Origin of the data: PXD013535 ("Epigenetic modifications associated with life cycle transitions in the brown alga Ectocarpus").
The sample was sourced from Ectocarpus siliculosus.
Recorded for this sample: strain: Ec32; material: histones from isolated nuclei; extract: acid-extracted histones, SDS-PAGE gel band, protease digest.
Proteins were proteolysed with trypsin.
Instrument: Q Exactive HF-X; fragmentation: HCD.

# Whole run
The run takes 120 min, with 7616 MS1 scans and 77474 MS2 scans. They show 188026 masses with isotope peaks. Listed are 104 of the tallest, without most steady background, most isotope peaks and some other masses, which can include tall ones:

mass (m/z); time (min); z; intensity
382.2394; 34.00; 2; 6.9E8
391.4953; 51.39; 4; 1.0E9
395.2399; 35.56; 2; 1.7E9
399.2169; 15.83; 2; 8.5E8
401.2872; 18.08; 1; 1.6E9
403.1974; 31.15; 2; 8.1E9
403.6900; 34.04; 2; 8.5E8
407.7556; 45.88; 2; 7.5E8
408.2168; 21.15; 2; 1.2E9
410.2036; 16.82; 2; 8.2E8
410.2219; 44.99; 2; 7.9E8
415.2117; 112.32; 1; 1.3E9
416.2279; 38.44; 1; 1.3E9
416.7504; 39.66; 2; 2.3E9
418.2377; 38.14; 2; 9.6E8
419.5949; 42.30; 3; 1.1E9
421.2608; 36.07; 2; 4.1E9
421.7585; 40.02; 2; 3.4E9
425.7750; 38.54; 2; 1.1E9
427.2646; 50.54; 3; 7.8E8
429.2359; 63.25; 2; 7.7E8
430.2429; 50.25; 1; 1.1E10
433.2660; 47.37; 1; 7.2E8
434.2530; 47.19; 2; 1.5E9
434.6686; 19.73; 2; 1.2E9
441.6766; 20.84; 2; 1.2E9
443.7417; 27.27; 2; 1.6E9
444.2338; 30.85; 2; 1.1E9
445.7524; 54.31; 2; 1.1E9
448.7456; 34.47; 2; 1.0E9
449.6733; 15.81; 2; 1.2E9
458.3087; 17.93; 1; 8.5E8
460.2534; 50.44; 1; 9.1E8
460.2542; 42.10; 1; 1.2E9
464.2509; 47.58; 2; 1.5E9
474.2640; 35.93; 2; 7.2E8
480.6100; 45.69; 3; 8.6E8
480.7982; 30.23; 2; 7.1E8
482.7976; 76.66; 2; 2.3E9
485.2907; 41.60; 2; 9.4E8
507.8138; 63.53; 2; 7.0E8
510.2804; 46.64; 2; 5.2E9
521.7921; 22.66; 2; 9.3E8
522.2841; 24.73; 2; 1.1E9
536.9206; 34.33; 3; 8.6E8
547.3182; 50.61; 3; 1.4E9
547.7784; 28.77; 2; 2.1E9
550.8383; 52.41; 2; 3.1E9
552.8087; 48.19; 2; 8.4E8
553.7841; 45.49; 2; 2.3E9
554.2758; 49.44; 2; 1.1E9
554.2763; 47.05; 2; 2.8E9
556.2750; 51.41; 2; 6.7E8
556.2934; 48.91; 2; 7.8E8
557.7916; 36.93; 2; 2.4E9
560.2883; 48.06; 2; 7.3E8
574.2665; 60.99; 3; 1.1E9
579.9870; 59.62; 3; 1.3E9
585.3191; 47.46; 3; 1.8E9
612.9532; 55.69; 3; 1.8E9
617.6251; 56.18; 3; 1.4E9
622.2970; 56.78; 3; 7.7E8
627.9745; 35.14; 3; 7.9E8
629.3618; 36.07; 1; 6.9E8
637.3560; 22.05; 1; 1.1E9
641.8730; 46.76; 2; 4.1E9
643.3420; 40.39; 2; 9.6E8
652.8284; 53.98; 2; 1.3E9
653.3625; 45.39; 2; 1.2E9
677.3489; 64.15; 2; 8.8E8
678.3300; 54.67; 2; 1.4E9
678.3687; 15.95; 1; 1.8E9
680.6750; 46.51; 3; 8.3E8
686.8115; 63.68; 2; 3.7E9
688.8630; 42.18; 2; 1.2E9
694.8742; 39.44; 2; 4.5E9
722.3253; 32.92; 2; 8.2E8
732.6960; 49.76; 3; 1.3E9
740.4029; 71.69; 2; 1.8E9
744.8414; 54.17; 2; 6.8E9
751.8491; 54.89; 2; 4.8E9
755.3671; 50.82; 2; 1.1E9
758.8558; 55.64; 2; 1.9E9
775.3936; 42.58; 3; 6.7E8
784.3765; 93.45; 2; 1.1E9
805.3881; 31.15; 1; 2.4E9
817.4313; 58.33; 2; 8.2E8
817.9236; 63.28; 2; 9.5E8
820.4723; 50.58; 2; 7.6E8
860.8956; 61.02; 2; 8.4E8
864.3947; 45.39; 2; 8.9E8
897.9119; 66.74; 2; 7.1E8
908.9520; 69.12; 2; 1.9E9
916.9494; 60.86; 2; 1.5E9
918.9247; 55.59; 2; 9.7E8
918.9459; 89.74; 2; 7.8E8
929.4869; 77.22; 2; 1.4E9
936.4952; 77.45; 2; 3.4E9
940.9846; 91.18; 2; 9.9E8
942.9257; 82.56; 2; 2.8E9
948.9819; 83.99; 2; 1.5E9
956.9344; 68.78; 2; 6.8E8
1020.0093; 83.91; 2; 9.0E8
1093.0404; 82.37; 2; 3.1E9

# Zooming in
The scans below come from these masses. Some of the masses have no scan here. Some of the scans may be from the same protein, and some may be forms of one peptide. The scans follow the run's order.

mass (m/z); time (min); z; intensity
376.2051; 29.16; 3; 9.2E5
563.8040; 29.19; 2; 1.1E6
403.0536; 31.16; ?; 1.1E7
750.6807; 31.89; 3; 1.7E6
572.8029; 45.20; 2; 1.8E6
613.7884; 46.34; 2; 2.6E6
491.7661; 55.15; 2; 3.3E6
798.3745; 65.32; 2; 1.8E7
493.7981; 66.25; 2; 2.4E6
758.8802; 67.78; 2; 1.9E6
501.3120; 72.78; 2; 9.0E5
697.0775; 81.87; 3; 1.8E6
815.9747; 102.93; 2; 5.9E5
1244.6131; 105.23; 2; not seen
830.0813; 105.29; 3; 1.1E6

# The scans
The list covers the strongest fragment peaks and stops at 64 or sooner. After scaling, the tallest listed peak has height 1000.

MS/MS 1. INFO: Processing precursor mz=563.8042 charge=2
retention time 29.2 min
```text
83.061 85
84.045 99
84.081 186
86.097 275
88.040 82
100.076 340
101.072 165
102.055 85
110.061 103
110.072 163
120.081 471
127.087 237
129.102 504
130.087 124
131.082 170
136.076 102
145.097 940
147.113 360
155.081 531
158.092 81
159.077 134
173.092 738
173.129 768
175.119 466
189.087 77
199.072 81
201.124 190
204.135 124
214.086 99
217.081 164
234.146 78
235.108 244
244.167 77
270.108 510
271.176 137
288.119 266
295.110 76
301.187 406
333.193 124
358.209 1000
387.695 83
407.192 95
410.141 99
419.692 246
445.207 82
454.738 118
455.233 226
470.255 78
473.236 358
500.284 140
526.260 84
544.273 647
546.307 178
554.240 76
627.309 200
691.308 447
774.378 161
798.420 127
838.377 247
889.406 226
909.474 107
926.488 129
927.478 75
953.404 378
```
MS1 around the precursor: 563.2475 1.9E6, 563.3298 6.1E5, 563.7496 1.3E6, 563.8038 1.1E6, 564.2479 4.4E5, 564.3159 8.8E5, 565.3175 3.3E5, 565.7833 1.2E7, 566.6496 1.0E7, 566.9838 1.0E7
Best match: TVQSLQHWK (99%)
Assigned peaks: a2 at 173.129; y1-H2O at 129.102; a3 at 301.187; y1 at 147.113; Imm-L/I at 86.097; y7-NH3 2+ at 455.233; b2 at 201.124; Imm-K-NH3 at 84.081; Imm-Q at 101.072; Imm-H at 110.072; y7 at 926.488; y6 at 798.420; y2 at 333.193; y1-NH3 at 130.087; y7-H2O 2+ at 454.738; Imm-Q-NH3 at 84.045; y3 at 470.255

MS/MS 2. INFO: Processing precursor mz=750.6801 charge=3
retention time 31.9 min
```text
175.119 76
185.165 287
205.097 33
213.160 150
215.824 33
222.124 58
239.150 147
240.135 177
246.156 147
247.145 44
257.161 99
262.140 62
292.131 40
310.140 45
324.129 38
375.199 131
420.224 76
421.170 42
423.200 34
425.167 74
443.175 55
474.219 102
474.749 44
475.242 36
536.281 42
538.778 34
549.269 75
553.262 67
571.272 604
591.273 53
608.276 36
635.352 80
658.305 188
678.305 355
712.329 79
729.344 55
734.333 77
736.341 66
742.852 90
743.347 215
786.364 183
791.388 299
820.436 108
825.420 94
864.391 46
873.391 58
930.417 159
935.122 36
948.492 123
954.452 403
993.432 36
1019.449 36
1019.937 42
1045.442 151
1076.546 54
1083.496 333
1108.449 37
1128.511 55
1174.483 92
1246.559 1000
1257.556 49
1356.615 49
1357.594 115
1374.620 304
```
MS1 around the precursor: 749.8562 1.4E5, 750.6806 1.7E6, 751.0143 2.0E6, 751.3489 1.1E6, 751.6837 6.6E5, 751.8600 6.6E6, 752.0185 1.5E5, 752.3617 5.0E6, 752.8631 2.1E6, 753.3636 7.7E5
Best match: LVADHVGQQQEDGSGASPPDDK (99%)
Assigned peaks: y5 at 571.272; a2 at 185.165; y6 at 658.305; y8 at 786.364; y10 at 930.417; y11 at 1045.442; b2 at 213.160; b9 at 948.492; b8 at 820.436; y4 at 474.219; y12 at 1174.483; b6 at 635.352; int. PPDD at 425.167; y5-H2O at 553.262; y2 at 262.140; y9 at 873.391; y7 at 729.344; b10 at 1076.546; int. PPD at 310.140; b9 2+ at 474.749; b5 at 536.281; int. ADH at 324.129; y20 2+ at 1019.449; b10 2+ at 538.778; int. VADH at 423.200

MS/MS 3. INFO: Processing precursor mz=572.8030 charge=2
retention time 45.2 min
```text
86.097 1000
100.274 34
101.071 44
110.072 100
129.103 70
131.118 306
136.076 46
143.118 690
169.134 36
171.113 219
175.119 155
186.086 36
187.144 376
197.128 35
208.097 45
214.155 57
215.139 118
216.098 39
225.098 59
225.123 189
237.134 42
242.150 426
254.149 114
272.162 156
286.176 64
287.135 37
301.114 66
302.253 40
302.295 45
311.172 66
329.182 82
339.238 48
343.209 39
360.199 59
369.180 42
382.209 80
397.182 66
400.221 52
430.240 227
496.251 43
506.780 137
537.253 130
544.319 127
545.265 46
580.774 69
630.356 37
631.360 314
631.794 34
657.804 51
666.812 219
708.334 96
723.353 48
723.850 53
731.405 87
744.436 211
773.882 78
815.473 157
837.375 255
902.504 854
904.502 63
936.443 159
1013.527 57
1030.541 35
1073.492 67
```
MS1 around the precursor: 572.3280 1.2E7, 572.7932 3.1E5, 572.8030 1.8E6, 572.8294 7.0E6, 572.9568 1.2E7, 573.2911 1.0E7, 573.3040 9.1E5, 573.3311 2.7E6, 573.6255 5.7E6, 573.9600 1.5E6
Best match: ANDITLDVQR (95%)
Assigned peaks: Imm-L/I at 86.097; y1 at 175.119; y6 at 731.405; b3 at 301.114; Imm-Q at 101.071; y5 at 630.356; b2 at 186.086

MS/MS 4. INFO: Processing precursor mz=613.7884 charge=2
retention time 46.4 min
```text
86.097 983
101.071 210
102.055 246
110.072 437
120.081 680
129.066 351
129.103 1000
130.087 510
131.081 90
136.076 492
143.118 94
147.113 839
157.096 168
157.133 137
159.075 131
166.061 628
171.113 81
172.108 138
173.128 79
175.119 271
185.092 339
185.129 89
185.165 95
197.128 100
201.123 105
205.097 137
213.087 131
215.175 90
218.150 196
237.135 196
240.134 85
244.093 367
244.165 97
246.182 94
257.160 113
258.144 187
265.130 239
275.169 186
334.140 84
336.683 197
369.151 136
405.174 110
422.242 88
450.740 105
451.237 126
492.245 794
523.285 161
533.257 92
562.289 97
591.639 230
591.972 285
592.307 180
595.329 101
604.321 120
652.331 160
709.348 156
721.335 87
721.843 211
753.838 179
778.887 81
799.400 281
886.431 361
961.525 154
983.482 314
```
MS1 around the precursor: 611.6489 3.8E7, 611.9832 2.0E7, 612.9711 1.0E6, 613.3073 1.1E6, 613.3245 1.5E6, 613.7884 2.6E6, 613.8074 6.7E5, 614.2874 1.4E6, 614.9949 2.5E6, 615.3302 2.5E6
Best match: AGDPSFETFQK (99%)
Assigned peaks: y1-H2O at 129.103; y1 at 147.113; y8 2+ at 492.245; Imm-F at 120.081; y1-NH3 at 130.087; b3 at 244.093; y7 at 886.431; b2 at 129.066; y8 at 983.482; y6 at 799.400; Imm-E at 102.055; a2 at 101.071; y2-NH3 at 258.144; y2 at 275.169; y4 at 523.285; y5 at 652.331; y2-H2O at 257.160; y3 at 422.242

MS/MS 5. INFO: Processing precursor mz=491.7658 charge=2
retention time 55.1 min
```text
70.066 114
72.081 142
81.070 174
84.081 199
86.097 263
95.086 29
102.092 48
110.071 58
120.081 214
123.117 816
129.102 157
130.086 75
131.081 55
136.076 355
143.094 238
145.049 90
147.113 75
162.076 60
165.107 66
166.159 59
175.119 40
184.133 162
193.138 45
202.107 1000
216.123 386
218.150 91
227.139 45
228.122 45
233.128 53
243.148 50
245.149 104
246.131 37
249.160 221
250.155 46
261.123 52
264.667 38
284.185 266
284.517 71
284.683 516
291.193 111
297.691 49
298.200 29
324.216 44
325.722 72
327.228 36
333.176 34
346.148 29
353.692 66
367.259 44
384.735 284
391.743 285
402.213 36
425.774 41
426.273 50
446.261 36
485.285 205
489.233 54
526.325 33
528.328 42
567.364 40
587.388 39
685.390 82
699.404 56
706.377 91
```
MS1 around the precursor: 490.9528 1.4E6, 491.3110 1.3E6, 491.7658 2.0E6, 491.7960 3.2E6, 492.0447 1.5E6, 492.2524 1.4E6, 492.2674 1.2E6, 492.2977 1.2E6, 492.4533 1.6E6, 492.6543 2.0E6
Best match: YLPYLDAK (99%)
Assigned peaks: Imm-Y at 136.076; Imm-L/I at 86.097; a2 at 249.160; Imm-K-NH3 at 84.081; y1-H2O at 129.102; Imm-P at 70.066; y6 at 706.377; y2 at 218.150; y1 at 147.113; y1-NH3 at 130.086; y6 2+ at 353.692; y4 at 446.261; y3 at 333.176

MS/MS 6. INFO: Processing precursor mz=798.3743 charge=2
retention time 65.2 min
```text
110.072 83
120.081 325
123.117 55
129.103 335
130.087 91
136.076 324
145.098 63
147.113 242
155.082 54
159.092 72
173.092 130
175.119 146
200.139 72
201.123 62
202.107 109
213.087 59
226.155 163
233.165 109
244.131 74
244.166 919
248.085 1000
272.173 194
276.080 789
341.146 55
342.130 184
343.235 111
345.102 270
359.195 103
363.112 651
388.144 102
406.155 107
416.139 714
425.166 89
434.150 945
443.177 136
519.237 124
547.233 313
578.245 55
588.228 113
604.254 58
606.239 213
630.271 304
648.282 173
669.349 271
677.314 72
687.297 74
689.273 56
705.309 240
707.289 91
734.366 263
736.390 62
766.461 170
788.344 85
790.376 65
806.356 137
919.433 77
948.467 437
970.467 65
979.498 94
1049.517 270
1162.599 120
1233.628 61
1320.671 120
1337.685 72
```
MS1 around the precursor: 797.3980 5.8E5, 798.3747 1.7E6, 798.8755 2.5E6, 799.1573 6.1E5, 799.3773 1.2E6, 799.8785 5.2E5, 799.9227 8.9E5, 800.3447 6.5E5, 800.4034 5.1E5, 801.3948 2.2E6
Best match: not identified

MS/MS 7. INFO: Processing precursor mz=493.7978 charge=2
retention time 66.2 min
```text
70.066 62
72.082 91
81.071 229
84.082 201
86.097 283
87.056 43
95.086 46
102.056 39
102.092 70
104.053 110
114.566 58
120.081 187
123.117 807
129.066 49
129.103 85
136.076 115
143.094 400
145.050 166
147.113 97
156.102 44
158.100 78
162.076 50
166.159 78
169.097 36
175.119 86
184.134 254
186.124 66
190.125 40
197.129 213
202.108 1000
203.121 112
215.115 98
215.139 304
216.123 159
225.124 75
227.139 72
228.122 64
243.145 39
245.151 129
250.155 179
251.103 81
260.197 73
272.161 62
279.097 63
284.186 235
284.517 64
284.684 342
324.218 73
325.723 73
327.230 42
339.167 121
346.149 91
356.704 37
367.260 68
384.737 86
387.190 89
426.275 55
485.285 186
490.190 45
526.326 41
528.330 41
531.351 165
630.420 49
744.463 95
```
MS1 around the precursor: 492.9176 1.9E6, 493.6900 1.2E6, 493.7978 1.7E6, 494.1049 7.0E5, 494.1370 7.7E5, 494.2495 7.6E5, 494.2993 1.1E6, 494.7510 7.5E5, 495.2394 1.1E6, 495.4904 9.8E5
Best match: EINVSALLK (99%)
Assigned peaks: a2 at 215.139; Imm-L/I at 86.097; Imm-K-NH3 at 84.082; precursor-NH3 2+ at 485.285; y5 at 531.351; b3-H2O at 339.167; y1 at 147.113; y7 at 744.463; Imm-V at 72.082; y1-H2O at 129.103; b2-H2O at 225.124; y2 at 260.197; y6 at 630.420; Imm-N at 87.056; a1 at 102.056

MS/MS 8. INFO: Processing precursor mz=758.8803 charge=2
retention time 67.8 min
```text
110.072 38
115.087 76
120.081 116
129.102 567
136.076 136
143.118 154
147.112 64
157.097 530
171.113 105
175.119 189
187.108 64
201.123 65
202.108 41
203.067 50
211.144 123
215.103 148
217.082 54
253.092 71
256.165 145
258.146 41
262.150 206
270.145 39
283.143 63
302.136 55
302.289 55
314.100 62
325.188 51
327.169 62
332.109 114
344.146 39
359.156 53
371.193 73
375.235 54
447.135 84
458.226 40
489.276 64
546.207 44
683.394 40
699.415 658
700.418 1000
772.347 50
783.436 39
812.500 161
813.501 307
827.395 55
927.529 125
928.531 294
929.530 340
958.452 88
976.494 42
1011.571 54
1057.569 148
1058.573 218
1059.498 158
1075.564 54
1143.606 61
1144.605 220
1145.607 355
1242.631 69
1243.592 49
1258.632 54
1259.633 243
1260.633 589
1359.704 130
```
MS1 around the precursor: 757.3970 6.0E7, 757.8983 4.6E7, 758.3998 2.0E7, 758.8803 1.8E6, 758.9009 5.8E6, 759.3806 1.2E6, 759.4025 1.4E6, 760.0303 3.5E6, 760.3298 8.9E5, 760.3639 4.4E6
Best match: GISSLTSVDFEYAK (90%)
Assigned peaks: y1-H2O at 129.102; y11 at 1259.633; y9 at 1059.498; a2 at 143.118; Imm-Y at 136.076; Imm-F at 120.081; b2 at 171.113; y8 at 958.452; y2-NH3 at 201.123; y1 at 147.112; b4-H2O at 327.169; y6 at 772.347; b3 at 258.146

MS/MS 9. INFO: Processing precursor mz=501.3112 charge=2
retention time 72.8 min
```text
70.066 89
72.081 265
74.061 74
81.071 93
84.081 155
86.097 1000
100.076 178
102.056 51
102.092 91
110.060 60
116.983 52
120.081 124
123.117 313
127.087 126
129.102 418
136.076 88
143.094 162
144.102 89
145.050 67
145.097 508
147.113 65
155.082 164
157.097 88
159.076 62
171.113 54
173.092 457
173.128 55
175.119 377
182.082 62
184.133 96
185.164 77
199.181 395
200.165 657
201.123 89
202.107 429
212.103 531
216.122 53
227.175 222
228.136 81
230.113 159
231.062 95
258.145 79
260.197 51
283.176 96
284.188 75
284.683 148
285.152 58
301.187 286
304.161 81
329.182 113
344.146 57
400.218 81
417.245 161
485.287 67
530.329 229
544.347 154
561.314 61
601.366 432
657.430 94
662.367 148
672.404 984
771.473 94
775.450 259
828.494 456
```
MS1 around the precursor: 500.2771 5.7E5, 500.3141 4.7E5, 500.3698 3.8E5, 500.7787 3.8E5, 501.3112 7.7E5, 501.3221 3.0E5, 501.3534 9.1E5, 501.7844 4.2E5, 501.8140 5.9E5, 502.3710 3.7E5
Best match: ILLTC[+57.0215]LLR (65%); or something else (35%)
Assigned peaks: Imm-L/I at 86.097; a2 at 199.181; y1 at 175.119; y6 at 775.450; b2 at 227.175; y5 at 662.367; Imm-T at 74.061; y4 at 561.314

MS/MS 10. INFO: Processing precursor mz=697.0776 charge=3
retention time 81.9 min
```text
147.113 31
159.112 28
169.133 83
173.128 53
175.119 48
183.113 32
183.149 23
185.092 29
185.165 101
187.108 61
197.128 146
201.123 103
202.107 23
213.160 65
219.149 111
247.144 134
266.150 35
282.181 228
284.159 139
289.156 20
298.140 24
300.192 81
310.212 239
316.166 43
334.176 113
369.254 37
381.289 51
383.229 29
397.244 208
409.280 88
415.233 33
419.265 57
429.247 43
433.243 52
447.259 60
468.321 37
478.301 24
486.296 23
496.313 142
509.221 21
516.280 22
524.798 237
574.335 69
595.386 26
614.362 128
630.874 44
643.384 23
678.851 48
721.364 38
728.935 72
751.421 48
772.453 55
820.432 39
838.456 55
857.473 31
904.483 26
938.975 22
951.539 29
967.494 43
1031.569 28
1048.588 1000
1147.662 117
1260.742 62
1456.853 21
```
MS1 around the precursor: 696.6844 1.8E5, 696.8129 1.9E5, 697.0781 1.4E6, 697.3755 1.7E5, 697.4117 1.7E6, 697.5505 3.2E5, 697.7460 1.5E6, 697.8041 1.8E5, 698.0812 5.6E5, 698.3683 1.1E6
Best match: LSVFVSPVLVPLSHPIASAR (99%)
Assigned peaks: y10 at 1048.588; int. PVL at 310.212; y10 2+ at 524.798; b3-H2O at 282.181; int. SPVL at 397.244; int. PV at 197.128; int. VSP at 284.159; int. VF at 247.144; y6 at 614.362; y11 at 1147.662; int. SVF at 334.176; int. VF-CO at 219.149; b2 at 201.123; int. VL-CO at 185.165; int. PVLV at 409.280; int. PV-CO at 169.133; b3 at 300.192; y14 2+ at 728.935; y11 2+ at 574.335; int. VL at 213.160; y12 at 1260.742; int. SV at 187.108; b4 at 447.259; a4 at 419.265; y15 2+ at 772.453; y8 at 838.456; a2 at 173.128; int. SVFV at 433.243; y1 at 175.119; y7 at 751.421; y12 2+ at 630.874; b4-H2O at 429.247; int. SVF-H2O at 316.166; int. VSP-H2O at 266.150; b2-H2O at 183.113; int. VSPV at 383.229; int. SP at 185.092; y9 at 951.539; int. SV-CO at 159.112; y10-NH3 at 1031.569; y10-NH3 2+ at 516.280; y14 at 1456.853

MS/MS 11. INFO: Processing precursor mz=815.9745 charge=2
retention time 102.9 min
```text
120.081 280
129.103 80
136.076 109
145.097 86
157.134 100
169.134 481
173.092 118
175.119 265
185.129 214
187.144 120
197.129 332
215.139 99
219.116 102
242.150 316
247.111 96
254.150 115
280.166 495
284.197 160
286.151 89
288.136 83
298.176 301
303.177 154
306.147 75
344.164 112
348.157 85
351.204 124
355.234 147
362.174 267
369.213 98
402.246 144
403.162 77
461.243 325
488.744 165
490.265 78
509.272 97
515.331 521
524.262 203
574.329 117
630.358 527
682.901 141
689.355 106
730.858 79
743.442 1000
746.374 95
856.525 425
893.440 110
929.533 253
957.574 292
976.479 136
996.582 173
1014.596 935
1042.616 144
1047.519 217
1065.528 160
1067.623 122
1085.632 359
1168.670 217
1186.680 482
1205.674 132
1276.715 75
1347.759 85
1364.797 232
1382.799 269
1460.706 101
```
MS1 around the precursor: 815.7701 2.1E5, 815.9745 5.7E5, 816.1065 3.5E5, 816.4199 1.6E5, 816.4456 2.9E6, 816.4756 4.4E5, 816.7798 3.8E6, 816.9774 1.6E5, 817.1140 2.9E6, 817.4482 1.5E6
Best match: ALVAAYLGEIQELLK (90%)
Assigned peaks: y8 at 929.533; b2 at 185.129; b3 at 284.197; b4 at 355.234; y9 at 1042.616; y10 at 1205.674; Imm-Y at 136.076; a2 at 157.134; y12 at 1347.759; y1-H2O at 129.103; y11 at 1276.715
Further peaks fit a co-eluting peptide: LTM[+15.9949]VLDGFTAPVTAGTIIDLVQR/3 at m/z 816.45, with y1 at 175.119; b2 at 215.139; y2 at 303.177; b3 at 362.174; y3 at 402.246; b4 at 461.243; y4 at 515.331; b5 at 574.329; y5 at 630.358; b6 at 689.355; y6 at 743.442; b7 at 746.374; y7 at 856.525; b8 at 893.440; y8 at 957.574; y9 at 1014.596; b10 at 1065.528; y10 at 1085.632; y11 at 1186.680; y13 at 1382.799

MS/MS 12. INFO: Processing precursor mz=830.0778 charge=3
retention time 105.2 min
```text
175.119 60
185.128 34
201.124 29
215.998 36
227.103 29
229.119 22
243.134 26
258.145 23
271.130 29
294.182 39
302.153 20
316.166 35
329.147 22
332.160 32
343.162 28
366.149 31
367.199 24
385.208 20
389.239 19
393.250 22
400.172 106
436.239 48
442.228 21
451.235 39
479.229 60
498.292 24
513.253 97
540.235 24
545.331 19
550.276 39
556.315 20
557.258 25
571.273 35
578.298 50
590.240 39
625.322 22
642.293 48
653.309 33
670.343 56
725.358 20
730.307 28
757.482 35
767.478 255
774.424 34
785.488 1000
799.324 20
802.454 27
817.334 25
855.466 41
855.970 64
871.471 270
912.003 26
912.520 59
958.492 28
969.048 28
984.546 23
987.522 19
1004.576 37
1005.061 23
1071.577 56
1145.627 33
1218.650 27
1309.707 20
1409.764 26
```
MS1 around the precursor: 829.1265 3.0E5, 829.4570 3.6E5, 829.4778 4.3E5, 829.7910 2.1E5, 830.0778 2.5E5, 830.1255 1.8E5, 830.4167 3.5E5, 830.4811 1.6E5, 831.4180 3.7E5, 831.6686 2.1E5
Best match: VDIDNLPETFDGTSIPAFYVFK (90%)
Assigned peaks: y7 at 871.471; y9 at 1071.577; b6 at 670.343; y7 2+ at 436.239; y2 at 294.182; y6 at 774.424; b6-NH3 at 653.309; b5 at 557.258; b5-NH3 at 540.235; y8 at 984.546; y3 at 393.250; y4 at 556.315

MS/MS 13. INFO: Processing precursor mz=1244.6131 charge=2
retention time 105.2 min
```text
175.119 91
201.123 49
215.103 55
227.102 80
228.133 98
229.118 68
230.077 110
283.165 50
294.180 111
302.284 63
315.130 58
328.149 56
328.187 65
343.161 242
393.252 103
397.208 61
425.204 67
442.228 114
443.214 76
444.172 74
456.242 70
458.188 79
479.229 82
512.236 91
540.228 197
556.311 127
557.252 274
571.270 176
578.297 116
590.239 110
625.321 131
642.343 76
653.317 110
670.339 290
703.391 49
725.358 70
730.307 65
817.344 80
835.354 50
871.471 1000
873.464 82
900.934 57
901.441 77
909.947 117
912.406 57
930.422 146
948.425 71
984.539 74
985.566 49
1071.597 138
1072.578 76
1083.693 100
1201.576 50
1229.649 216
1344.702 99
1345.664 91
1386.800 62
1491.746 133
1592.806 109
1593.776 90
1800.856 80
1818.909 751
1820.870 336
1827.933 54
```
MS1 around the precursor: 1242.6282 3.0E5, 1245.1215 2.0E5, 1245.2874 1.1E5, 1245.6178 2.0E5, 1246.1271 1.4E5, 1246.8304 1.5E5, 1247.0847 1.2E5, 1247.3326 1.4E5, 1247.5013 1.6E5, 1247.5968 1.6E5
Same neutral mass as scan 12, in a different charge state and at about the same time. Shared peaks include scan 12's b5, b6, y2, y3, y4, y7, y8 and y9.
Best match: VDIDNLPETFDGTSIPAFYVFK (99%)
Assigned peaks: y7 at 871.471; y16 at 1818.909; b6 at 670.339; b5 at 557.252; int. IDN at 343.161; y11 at 1229.649; b5-NH3 at 540.228; y9 at 1071.597; y13 at 1491.746; y4 at 556.311; y16 2+ at 909.947; int. PAFYV at 578.297; y2 at 294.180; int. DN at 230.077; b6-NH3 at 653.317; y14 at 1592.806; y3 at 393.252; y12 at 1344.702; int. NL at 228.133; int. PAFY at 479.229; int. PE at 227.102; y16-H2O at 1800.856; int. DIDN at 458.188; y16-NH3 2+ at 901.441; a6 at 642.343; b4 at 443.214; y8 at 984.539; int. IDNL at 456.242; int. DI at 229.118; b4-H2O at 425.204; b3 at 328.187; y16-H2O 2+ at 900.934; int. PET at 328.149; b2 at 215.103; y5 at 703.391; int. SI at 201.123

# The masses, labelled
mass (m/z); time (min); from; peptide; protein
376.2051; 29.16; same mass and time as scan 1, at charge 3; TVQSLQHWK; Thioredoxin domain-containing protein (D7G810)
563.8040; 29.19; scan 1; TVQSLQHWK; Thioredoxin domain-containing protein (D7G810)
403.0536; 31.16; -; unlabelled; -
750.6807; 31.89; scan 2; LVADHVGQQQEDGSGASPPDDK; Thioredoxin domain-containing protein (D7G810)
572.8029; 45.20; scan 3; ANDITLDVQR; BAX inhibitor (D8LM79)
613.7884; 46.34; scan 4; AGDPSFETFQK; Alanine transaminase (D7FVQ6)
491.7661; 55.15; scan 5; YLPYLDAK; Thioredoxin domain-containing protein (D7G810)
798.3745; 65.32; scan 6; unlabelled; -
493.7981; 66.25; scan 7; EINVSALLK; BAX inhibitor (D8LM79)
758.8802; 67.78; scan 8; GISSLTSVDFEYAK; HSDH
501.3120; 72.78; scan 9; ILLTC[+57.0215]LLR (uncertain); Alanine transaminase (D7FVQ6), if the peptide is right
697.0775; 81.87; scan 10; LSVFVSPVLVPLSHPIASAR; HSDH
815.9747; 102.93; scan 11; ALVAAYLGEIQELLK; HSDH
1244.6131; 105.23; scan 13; VDIDNLPETFDGTSIPAFYVFK; Thioredoxin domain-containing protein (D7G810)
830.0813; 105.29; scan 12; VDIDNLPETFDGTSIPAFYVFK; Thioredoxin domain-containing protein (D7G810)

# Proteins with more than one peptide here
- Scans 1, 2, 5, 12 and 13: 4 peptides of Thioredoxin domain-containing protein (Esi_0086_0078, D7G810). These scans cover residues 17-24, 50-58, 103-124 and 143-164 of its 167 residues.
- Scans 3 and 7: 2 peptides of BAX inhibitor (Esi_0392_0013, D8LM79). These scans cover residues 13-31 of its 264 residues.
- Scans 8, 10 and 11: 3 peptides of Homoserine dehydrogenase (HSDH, D7FNL8). These scans cover residues 176-190, 298-311 and 332-351 of its 493 residues.